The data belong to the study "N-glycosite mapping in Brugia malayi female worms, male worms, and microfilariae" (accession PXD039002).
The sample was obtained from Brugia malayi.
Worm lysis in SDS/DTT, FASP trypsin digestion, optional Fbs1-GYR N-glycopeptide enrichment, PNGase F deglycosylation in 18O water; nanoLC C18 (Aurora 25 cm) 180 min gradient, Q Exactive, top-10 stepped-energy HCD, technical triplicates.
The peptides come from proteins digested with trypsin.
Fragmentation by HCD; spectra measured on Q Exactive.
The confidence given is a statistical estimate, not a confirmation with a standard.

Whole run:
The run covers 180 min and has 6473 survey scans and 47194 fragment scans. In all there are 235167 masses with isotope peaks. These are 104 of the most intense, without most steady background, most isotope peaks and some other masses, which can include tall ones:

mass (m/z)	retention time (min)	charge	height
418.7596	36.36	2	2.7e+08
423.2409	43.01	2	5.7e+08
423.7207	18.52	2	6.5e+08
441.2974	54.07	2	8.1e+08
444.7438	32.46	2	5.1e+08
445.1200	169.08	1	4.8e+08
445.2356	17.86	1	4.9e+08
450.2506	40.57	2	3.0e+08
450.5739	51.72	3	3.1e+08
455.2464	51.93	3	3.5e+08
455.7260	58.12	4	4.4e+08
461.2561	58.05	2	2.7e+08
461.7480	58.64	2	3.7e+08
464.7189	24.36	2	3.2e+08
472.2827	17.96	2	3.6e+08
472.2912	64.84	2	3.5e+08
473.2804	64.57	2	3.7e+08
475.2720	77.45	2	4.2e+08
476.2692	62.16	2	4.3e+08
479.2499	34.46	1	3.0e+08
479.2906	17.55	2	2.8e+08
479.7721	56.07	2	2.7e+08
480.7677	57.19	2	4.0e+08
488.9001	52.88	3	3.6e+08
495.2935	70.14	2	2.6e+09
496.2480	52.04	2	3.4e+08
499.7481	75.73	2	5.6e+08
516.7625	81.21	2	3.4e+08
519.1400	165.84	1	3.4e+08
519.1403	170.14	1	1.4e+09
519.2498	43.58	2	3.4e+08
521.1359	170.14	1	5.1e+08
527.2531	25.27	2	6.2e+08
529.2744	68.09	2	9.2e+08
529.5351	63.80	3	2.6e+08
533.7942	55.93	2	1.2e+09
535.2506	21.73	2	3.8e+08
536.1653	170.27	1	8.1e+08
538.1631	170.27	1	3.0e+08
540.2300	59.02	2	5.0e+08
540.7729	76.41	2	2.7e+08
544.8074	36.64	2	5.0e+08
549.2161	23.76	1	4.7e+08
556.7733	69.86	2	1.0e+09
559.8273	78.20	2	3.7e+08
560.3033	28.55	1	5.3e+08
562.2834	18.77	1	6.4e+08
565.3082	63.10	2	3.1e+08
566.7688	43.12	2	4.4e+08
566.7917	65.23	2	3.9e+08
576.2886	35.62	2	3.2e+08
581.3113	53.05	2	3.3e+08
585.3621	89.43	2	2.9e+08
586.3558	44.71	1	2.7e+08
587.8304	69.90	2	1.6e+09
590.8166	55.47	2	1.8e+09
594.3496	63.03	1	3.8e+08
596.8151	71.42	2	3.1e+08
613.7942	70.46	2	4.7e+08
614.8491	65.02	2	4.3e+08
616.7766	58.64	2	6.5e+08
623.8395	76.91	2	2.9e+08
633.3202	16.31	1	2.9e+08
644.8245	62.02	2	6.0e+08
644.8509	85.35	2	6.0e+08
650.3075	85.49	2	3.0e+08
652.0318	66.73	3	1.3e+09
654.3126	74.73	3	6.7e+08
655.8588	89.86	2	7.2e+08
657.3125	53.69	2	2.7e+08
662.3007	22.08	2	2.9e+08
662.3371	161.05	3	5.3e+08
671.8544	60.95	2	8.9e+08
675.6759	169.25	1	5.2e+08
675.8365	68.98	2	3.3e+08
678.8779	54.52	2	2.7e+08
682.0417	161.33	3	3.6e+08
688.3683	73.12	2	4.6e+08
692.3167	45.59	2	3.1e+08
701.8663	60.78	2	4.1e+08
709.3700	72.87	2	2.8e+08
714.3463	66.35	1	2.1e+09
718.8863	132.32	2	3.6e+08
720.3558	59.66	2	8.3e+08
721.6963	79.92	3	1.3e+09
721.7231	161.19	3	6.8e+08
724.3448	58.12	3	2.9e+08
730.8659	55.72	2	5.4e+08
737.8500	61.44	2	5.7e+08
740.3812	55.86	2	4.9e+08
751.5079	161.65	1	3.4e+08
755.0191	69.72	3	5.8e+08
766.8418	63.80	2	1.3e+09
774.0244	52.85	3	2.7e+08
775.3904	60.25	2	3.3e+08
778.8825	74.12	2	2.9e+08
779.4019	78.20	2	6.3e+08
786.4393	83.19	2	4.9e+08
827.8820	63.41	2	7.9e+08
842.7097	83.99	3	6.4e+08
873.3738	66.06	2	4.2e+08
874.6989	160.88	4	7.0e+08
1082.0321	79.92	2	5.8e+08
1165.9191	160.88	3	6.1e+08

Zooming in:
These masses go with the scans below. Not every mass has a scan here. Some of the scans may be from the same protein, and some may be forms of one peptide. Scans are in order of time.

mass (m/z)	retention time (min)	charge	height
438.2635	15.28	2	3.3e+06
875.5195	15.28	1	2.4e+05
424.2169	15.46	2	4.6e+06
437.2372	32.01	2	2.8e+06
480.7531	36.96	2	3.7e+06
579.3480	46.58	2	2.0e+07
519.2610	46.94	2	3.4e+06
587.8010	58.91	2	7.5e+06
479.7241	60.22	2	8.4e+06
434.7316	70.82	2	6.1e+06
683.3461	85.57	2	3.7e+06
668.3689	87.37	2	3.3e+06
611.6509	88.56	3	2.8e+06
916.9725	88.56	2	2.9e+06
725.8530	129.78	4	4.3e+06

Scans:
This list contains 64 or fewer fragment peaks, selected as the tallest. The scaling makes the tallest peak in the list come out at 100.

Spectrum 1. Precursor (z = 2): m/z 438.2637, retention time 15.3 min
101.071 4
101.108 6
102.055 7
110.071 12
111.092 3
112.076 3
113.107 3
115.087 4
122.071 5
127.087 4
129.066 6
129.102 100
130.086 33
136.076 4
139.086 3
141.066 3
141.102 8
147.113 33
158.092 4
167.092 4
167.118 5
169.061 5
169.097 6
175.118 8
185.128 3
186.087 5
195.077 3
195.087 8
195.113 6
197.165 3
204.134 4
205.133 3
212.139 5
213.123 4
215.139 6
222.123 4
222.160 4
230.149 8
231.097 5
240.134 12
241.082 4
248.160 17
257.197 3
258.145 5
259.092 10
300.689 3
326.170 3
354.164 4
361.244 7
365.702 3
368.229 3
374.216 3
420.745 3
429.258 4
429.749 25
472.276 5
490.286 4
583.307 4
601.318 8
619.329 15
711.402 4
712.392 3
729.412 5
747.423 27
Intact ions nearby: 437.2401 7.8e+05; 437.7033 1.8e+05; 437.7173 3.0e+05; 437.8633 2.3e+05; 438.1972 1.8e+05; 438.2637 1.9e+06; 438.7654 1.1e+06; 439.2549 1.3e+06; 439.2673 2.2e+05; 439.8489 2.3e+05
ID: KKEELTK - 99%
From: Large ribosomal subunit protein uL29 (bma-rpl-35, A0A0J9XRU7)
Matched peaks:
- 101.108: a1
- 102.055: imm(E)
- 129.102: y1-H2O
- 130.086: y1-NH3
- 147.113: y1
- 215.139: int LT
- 230.149: y2-H2O
- 231.097: int EE-CO
- 241.082: int EE-H2O
- 248.160: y2
- 257.197: b2
- 258.145: b4++
- 259.092: int EE
- 361.244: y3
- 365.702: y6-NH3++
- 368.229: b3-H2O
- 374.216: y6++
- 429.258: parent-H2O++
- 429.749: parent-NH3++
- 472.276: y4-H2O
- 490.286: y4
- 601.318: y5-H2O
- 619.329: y5
- 711.402: b6-H2O
- 712.392: b6-NH3
- 729.412: b6
- 747.423: y6

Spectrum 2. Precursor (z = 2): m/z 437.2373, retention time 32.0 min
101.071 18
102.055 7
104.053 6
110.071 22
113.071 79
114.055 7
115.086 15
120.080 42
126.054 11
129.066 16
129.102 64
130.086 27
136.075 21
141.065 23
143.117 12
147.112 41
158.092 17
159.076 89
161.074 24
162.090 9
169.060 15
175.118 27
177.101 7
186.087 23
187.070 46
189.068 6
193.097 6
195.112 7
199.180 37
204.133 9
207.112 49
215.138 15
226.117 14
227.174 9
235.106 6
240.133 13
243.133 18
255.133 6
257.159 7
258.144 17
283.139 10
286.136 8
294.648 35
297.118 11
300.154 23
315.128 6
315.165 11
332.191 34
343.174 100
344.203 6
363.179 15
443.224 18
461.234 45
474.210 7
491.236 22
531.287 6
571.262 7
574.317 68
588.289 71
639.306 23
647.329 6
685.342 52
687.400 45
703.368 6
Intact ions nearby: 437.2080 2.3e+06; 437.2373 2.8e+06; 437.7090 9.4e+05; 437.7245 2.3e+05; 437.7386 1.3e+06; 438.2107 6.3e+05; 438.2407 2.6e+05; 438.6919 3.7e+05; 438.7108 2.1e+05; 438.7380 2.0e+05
ID: DALIEGQK - 99%
From: Eukaryotic translation initiation factor 2 subunit 1 (bma-eif-2alpha, A0A0H5S325)
Matched peaks:
- 101.071: imm(Q)
- 102.055: imm(E)
- 129.102: y1-H2O
- 130.086: y1-NH3
- 147.112: y1
- 159.076: a2
- 169.060: b2-H2O
- 187.070: b2
- 257.159: y2-H2O
- 258.144: y2-NH3
- 297.118: int EGQ-H2O
- 300.154: b3
- 315.128: int EGQ
- 315.165: y3-NH3
- 332.191: y3
- 344.203: y6++
- 443.224: y4-H2O
- 461.234: y4
- 574.317: y5
- 687.400: y6

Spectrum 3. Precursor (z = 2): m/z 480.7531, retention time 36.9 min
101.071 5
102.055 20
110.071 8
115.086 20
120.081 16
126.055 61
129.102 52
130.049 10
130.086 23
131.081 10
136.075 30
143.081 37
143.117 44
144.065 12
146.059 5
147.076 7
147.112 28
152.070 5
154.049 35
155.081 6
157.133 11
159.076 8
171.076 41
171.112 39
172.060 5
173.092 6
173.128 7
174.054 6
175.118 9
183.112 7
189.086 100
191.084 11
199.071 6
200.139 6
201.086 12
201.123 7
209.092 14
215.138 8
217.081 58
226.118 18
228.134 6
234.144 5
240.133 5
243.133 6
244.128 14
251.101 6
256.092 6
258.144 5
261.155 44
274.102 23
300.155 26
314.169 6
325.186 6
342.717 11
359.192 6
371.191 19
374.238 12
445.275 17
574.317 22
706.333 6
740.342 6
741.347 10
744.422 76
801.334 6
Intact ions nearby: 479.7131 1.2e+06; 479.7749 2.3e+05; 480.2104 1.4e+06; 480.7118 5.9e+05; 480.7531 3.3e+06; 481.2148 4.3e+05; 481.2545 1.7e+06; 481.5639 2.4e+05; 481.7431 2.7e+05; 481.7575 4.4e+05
ID: SEGLEAINK - 99%
From: Eukaryotic translation initiation factor 2 subunit 1 (bma-eif-2alpha, A0A0H5S325)
Matched peaks:
- 102.055: imm(E)
- 129.102: y1-H2O
- 130.086: y1-NH3
- 147.112: y1
- 189.086: a2
- 199.071: b2-H2O
- 217.081: b2
- 244.128: y2-NH3
- 256.092: b3-H2O
- 261.155: y2
- 274.102: b3
- 300.155: int EGL
- 314.169: int LEA
- 371.191: int GLEA
- 374.238: y3
- 445.275: y4
- 574.317: y5
- 744.422: y7

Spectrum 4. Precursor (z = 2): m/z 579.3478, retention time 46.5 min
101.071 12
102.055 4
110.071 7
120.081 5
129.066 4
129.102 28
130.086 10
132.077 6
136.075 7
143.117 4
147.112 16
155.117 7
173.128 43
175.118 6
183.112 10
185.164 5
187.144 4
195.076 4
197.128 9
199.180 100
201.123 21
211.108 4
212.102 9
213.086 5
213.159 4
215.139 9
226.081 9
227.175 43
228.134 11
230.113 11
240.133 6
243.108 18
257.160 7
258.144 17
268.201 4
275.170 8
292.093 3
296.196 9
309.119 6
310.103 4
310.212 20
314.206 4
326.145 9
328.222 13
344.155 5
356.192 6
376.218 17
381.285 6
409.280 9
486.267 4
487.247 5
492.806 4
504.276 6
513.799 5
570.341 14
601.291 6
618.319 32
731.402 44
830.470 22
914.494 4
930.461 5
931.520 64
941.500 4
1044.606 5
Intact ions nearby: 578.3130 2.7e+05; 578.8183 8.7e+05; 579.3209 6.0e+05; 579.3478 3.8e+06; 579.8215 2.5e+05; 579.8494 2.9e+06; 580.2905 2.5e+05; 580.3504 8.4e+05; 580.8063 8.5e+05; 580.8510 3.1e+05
ID: ILTVINQTQK - 99%
From: Large ribosomal subunit protein uL29 (bma-rpl-35, A0A0J9XRU7)
Matched peaks:
- 101.071: imm(Q)
- 129.102: y1-H2O
- 130.086: y1-NH3
- 147.112: y1
- 173.128: int TV-CO
- 183.112: int TV-H2O
- 185.164: int VI-CO
- 187.144: int LT-CO
- 197.128: int LT-H2O
- 199.180: a2
- 201.123: int TV
- 212.102: int QT-H2O
- 213.159: int VI
- 215.139: int LT
- 227.175: b2
- 228.134: int IN
- 230.113: int QT
- 243.108: int NQ
- 257.160: y2-H2O
- 258.144: y2-NH3
- 275.170: y2
- 296.196: int LTV-H2O
- 310.212: b3-H2O
- 314.206: int LTV
- 326.145: int NQT-H2O
- 328.222: b3
- 344.155: int NQT
- 356.192: int INQ
- 376.218: y3
- 409.280: b4-H2O
- 486.267: y4-H2O
- 487.247: y4-NH3
- 504.276: y4
- 513.799: y9-H2O++
- 570.341: parent-H2O++
- 601.291: y5-NH3
- 618.319: y5
- 731.402: y6
- 830.470: y7
- 914.494: y8-NH3
- 931.520: y8
- 1044.606: y9

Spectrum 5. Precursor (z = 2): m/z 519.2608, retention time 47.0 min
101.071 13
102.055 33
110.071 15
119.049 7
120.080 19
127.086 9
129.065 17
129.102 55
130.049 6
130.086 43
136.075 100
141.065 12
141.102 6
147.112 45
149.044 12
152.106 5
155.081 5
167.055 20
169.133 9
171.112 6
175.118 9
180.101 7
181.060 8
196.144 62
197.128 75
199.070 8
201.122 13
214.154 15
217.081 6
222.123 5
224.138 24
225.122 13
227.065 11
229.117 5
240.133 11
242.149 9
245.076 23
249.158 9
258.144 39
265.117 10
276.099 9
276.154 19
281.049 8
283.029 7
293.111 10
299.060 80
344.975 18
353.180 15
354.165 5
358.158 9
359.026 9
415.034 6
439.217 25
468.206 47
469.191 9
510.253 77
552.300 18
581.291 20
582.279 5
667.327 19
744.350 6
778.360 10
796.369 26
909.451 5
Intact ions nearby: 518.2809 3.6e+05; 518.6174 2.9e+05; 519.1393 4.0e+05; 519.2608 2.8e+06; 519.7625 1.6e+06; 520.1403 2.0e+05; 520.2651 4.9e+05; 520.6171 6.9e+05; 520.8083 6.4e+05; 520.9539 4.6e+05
ID: QLEDLYEK - 99%
From: Eukaryotic translation initiation factor 2 subunit 1 (bma-eif-2alpha, A0A0H5S325)
Matched peaks:
- 101.071: a1
- 102.055: imm(E)
- 129.102: y1-H2O
- 130.086: y1-NH3
- 136.075: imm(Y)
- 147.112: y1
- 201.122: int DL-CO
- 214.154: a2
- 217.081: int ED-CO
- 224.138: b2-H2O
- 225.122: b2-NH3
- 227.065: int ED-H2O
- 229.117: int DL
- 242.149: b2
- 245.076: int ED
- 258.144: y2-H2O
- 265.117: int YE-CO
- 276.154: y2
- 293.111: int YE
- 353.180: b3-H2O
- 354.165: b3-NH3
- 358.158: int LED
- 439.217: y3
- 468.206: b4-H2O
- 469.191: b4-NH3
- 510.253: parent-H2O++
- 552.300: y4
- 581.291: b5-H2O
- 582.279: b5-NH3
- 667.327: y5
- 744.350: b6-H2O
- 778.360: y6-H2O
- 796.369: y6
- 909.451: y7

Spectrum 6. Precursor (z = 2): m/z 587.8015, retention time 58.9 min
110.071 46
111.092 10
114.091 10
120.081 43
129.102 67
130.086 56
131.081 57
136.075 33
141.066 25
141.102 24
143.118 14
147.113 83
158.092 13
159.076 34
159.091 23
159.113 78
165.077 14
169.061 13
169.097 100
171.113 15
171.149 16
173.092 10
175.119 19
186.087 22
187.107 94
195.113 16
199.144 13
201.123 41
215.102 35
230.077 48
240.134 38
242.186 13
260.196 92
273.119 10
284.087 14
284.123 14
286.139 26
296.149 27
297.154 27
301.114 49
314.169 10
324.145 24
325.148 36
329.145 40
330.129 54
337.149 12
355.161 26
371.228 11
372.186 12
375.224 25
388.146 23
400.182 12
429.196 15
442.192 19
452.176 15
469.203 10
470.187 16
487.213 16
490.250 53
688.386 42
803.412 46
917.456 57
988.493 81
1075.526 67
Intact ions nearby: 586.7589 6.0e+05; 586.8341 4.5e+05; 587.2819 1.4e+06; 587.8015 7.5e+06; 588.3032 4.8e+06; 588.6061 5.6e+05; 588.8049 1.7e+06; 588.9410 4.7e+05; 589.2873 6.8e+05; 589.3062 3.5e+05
ID: VSANDVVDDIK - 99%
From: BMA-EPS-8 (Bma-eps-8, A0A0K0JQ56)
Matched peaks:
- 129.102: y1-H2O
- 130.086: y1-NH3
- 131.081: int SA-CO
- 141.066: int SA-H2O
- 147.113: y1
- 158.092: int AN-CO
- 159.076: int SA
- 159.113: a2
- 169.097: b2-H2O
- 171.149: int VV-CO
- 186.087: int AN
- 187.107: b2
- 199.144: int VV
- 215.102: int DV
- 230.077: int ND
- 240.134: b3-H2O
- 242.186: y2-H2O
- 260.196: y2
- 273.119: int SAN
- 301.114: int AND
- 314.169: int DVV
- 329.145: int NDV
- 330.129: int VDD
- 355.161: b4-NH3
- 372.186: b4
- 375.224: y3
- 388.146: int SAND
- 400.182: int ANDV
- 429.196: int DVVD
- 469.203: b5-H2O
- 470.187: b5-NH3
- 487.213: b5
- 490.250: y4
- 688.386: y6
- 803.412: y7
- 917.456: y8
- 988.493: y9
- 1075.526: y10

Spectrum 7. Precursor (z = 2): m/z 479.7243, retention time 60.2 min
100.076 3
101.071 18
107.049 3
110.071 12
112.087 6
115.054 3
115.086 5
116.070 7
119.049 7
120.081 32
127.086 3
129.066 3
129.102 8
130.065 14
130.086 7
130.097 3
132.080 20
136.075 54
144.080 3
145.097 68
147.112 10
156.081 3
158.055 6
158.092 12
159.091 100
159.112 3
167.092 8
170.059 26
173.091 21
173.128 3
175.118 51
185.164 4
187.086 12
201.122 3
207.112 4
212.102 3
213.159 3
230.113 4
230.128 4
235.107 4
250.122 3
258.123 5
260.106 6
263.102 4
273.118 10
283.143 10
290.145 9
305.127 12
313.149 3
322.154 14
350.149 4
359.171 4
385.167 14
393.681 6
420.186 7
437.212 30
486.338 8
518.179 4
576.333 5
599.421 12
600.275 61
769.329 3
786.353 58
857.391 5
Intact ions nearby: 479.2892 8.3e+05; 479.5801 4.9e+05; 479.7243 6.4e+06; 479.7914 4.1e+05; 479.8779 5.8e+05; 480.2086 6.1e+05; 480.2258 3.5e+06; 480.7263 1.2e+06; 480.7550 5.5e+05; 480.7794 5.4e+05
ID: TAWYFDR - 99%
From: Eukaryotic translation initiation factor 2 subunit 1 (bma-eif-2alpha, A0A0H5S325)
Matched peaks:
- 112.087: imm(R-NH3)
- 120.081: imm(F)
- 136.075: imm(Y)
- 145.097: a2
- 158.092: y1-NH3
- 159.091: imm(W)
- 173.091: b2
- 175.118: y1
- 230.128: int AW-CO
- 235.107: int FD-CO
- 258.123: int AW
- 263.102: int FD
- 273.118: y2-NH3
- 290.145: y2
- 322.154: int WY-CO
- 350.149: int WY
- 359.171: b3
- 385.167: y5-NH3++
- 393.681: y5++
- 420.186: y3-NH3
- 437.212: y3
- 600.275: y4
- 769.329: y5-NH3
- 786.353: y5
- 857.391: y6

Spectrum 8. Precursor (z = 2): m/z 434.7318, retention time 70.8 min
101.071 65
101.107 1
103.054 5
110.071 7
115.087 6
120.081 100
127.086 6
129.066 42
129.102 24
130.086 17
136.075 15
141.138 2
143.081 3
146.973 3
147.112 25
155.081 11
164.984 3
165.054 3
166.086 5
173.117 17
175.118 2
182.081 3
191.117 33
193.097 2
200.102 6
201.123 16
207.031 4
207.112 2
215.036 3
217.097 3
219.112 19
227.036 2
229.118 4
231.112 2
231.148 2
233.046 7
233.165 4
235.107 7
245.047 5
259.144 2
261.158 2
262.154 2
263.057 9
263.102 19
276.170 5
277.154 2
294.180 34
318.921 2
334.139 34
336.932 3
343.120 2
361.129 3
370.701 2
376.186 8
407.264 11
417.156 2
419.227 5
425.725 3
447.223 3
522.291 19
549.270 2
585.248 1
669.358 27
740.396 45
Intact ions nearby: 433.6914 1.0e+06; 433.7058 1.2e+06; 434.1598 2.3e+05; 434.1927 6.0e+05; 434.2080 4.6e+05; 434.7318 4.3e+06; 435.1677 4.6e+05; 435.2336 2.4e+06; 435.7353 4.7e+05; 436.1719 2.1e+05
ID: GAAFDIFK - 99%
From: Eukaryotic translation initiation factor 2 subunit 1 (bma-eif-2alpha, A0A0H5S325)
Matched peaks:
- 101.071: a2
- 101.107: imm(K)
- 115.087: int AA-CO
- 120.081: imm(F)
- 129.066: b2
- 129.102: y1-H2O
- 130.086: y1-NH3
- 143.081: int AA
- 147.112: y1
- 191.117: int AF-CO
- 200.102: b3
- 201.123: int DI-CO
- 219.112: int AF
- 229.118: int DI
- 233.165: int IF-CO
- 235.107: int FD-CO
- 261.158: int IF
- 263.102: int FD
- 276.170: y2-H2O
- 277.154: y2-NH3
- 294.180: y2
- 334.139: int AFD
- 370.701: y6++
- 376.186: int FDI
- 407.264: y3
- 425.725: parent-H2O++
- 447.223: int AFDI
- 522.291: y4
- 669.358: y5
- 740.396: y6

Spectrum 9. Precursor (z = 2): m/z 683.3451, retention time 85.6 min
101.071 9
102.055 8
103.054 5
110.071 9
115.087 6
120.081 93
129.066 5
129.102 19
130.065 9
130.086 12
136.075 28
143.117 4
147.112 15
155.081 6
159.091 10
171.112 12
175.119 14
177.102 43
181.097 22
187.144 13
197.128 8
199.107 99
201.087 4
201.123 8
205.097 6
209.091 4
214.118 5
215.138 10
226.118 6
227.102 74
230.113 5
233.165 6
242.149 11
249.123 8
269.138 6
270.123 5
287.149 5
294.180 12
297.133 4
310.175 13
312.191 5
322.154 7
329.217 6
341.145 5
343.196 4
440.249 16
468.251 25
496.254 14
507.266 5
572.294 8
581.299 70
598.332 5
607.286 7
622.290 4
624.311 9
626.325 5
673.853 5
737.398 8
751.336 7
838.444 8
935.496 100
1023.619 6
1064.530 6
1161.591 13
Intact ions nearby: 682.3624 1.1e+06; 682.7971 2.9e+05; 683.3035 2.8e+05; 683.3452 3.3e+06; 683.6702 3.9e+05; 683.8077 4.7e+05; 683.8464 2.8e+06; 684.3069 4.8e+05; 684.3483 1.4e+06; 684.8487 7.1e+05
ID: GFPEPTIQWYK - 99%
From: Bm4365 (bma-zig-1, A0A0I9R2T4)
Matched peaks:
- 101.071: imm(Q)
- 102.055: imm(E)
- 120.081: imm(F)
- 129.102: y1-H2O
- 130.086: y1-NH3
- 136.075: imm(Y)
- 147.112: y1
- 159.091: imm(W)
- 171.112: int PT-CO
- 177.102: a2
- 181.097: int PT-H2O
- 187.144: int TI-CO
- 197.128: int TI-H2O
- 199.107: int PT
- 205.097: b2
- 209.091: int PE-H2O
- 215.138: int TI
- 227.102: int PE
- 242.149: int IQ
- 294.180: int PTI-H2O
- 310.175: y2
- 312.191: int PTI
- 343.196: int TIQ
- 440.249: int PTIQ
- 468.251: y7++
- 496.254: y3
- 572.294: y9-H2O++
- 581.299: y9++
- 607.286: y4-NH3
- 624.311: y4
- 626.325: int PTIQW
- 737.398: y5
- 838.444: y6
- 935.496: y7
- 1064.530: y8
- 1161.591: y9

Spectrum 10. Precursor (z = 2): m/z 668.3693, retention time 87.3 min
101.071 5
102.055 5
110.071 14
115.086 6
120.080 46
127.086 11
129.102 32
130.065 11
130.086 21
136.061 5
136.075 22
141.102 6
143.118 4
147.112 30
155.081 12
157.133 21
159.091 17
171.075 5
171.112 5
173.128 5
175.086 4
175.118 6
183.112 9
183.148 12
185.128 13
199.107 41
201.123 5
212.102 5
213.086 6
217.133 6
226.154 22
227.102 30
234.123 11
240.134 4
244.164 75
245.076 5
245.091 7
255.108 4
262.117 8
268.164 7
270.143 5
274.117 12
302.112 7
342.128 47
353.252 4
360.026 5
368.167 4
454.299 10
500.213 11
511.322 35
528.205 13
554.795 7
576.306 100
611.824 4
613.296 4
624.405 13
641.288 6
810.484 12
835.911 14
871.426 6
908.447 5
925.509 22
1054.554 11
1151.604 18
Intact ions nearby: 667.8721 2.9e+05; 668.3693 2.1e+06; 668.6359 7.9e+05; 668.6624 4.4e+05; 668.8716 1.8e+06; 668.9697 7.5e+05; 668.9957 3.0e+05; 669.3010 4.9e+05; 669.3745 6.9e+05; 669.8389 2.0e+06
ID: IAPEDWIGPLPK - 99%
From: BMA-EPS-8 (Bma-eps-8, A0A0K0JQ56)
Matched peaks:
- 102.055: imm(E)
- 127.086: int GP-CO
- 129.102: y1-H2O
- 130.086: y1-NH3
- 143.118: int IG-CO
- 147.112: y1
- 155.081: int GP
- 157.133: a2
- 159.091: imm(W)
- 171.112: int IG
- 185.128: b2
- 199.107: int PE-CO
- 226.154: y2-H2O
- 227.102: int PE
- 244.164: y2
- 245.076: int ED
- 268.164: int IGP
- 274.117: int DW-CO
- 302.112: int DW
- 342.128: int PED
- 454.299: y4
- 511.322: y5
- 528.205: int PEDW
- 576.306: y10++
- 611.824: y11++
- 624.405: y6
- 641.288: int PEDWI
- 810.484: y7
- 925.509: y8
- 1054.554: y9
- 1151.604: y10

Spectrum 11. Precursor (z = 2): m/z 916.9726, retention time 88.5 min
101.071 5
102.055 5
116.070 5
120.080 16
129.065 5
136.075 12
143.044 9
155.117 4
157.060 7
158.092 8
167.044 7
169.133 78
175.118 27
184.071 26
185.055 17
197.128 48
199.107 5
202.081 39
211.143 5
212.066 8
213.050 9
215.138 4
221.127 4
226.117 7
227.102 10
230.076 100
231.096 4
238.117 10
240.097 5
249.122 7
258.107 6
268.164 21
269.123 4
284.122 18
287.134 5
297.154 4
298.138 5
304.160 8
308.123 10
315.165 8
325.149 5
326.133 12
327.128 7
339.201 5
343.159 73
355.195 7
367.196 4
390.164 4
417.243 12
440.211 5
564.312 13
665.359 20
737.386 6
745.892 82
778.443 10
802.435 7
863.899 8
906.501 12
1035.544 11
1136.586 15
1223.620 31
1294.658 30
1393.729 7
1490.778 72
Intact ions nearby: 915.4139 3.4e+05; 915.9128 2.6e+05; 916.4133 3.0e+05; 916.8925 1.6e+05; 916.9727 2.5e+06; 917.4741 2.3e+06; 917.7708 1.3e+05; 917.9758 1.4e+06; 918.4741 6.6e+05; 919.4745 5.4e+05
ID: NDIPVASTEQITFLER - 99%
From: Bm4365 (bma-zig-1, A0A0I9R2T4)
Matched peaks:
- 101.071: imm(Q)
- 102.055: imm(E)
- 120.080: imm(F)
- 158.092: y1-NH3
- 169.133: int PV-CO
- 175.118: y1
- 197.128: int PV
- 202.081: a2
- 211.143: int IP
- 212.066: b2-H2O
- 213.050: b2-NH3
- 215.138: int IT
- 221.127: int TF-CO
- 230.076: b2
- 231.096: int TE
- 240.097: int EQ-H2O
- 249.122: int TF
- 258.107: int EQ
- 268.164: int PVA
- 287.134: y2-NH3
- 304.160: y2
- 315.165: a3
- 325.149: b3-H2O
- 326.133: b3-NH3
- 343.159: b3
- 355.195: int PVAS
- 417.243: y3
- 440.211: b4
- 564.312: y4
- 665.359: y5
- 737.386: y13-NH3++
- 745.892: y13++
- 778.443: y6
- 802.435: y14++
- 906.501: y7
- 1035.544: y8
- 1136.586: y9
- 1223.620: y10
- 1294.658: y11
- 1393.729: y12
- 1490.778: y13

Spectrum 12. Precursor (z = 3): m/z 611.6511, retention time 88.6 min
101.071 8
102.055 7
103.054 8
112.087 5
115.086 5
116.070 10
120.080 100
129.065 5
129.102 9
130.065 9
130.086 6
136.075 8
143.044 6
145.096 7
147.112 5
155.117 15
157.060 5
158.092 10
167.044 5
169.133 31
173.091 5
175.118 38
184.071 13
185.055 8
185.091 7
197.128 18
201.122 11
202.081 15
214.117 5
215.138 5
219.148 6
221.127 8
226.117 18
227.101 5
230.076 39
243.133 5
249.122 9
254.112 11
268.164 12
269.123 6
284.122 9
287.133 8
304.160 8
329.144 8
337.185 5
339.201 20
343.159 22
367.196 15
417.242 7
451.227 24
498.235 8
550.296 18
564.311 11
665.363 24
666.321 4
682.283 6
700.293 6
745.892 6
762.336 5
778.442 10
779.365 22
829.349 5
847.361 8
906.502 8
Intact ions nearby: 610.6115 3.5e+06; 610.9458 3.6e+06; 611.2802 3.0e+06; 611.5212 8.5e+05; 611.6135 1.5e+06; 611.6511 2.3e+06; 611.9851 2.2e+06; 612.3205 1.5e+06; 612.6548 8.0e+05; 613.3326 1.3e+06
The same neutral mass as scan 11, in a different charge state and at about the same time. Shared peaks include that scan's y1, y2, y3, y4, y5, y6, y7 and y13++.
ID: NDIPVASTEQITFLER - 99%
From: Bm4365 (bma-zig-1, A0A0I9R2T4)
Matched peaks:
- 101.071: imm(Q)
- 102.055: imm(E)
- 112.087: imm(R-NH3)
- 120.080: imm(F)
- 158.092: y1-NH3
- 175.118: y1
- 202.081: a2
- 230.076: b2
- 268.164: int PVA
- 287.133: y2-NH3
- 304.160: y2
- 343.159: b3
- 417.242: y3
- 564.311: y4
- 665.363: y5
- 745.892: y13++
- 778.442: y6
- 906.502: y7

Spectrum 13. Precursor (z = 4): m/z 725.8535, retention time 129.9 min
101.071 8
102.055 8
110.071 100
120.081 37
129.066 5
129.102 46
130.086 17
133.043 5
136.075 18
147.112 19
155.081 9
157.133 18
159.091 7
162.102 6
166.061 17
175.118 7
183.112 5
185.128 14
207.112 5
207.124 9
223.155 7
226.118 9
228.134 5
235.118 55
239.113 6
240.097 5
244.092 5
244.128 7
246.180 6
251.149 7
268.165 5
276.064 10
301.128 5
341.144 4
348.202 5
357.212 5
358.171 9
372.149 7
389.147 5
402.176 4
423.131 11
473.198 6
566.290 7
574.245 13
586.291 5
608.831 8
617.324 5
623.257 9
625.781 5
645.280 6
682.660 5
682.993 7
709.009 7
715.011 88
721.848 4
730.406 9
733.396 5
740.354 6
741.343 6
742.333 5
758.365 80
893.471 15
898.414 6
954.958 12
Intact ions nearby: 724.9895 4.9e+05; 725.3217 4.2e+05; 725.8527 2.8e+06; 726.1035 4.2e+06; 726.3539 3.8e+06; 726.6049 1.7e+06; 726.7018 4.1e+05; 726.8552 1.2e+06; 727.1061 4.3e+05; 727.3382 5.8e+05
ID: unidentified

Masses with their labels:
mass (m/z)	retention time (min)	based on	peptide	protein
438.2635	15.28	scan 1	KKEELTK	bma-rpl-35
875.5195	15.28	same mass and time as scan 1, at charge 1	KKEELTK	bma-rpl-35
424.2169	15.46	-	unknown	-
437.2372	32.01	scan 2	DALIEGQK	bma-eif-2alpha
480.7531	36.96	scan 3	SEGLEAINK	bma-eif-2alpha
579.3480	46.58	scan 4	ILTVINQTQK	bma-rpl-35
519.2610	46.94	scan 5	QLEDLYEK	bma-eif-2alpha
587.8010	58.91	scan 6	VSANDVVDDIK	Bma-eps-8
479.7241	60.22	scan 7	TAWYFDR	bma-eif-2alpha
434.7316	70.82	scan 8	GAAFDIFK	bma-eif-2alpha
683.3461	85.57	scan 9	GFPEPTIQWYK	bma-zig-1
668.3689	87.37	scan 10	IAPEDWIGPLPK	Bma-eps-8
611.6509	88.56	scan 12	NDIPVASTEQITFLER	bma-zig-1
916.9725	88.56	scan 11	NDIPVASTEQITFLER	bma-zig-1
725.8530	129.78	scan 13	unknown	-

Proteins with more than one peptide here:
- Scans 1 and 4: 2 peptides of Large ribosomal subunit protein uL29 (bma-rpl-35, A0A0J9XRU7). These scans cover residues 13-19 and 57-66 of its 165 residues.
- Scans 2, 3, 5, 7 and 8: 5 peptides of Eukaryotic translation initiation factor 2 subunit 1 (bma-eif-2alpha, A0A0H5S325). These scans cover residues 125-139, 145-152, 208-215 and 243-251 of its 339 residues.
- Scans 6 and 10: 2 peptides of BMA-EPS-8 (Bma-eps-8, A0A0K0JQ56). These scans cover residues 133-143 and 352-363 of its 666 residues.
- Scans 9, 11 and 12: 2 peptides of Bm4365 (bma-zig-1, A0A0I9R2T4). These scans cover residues 172-198 of its 313 residues.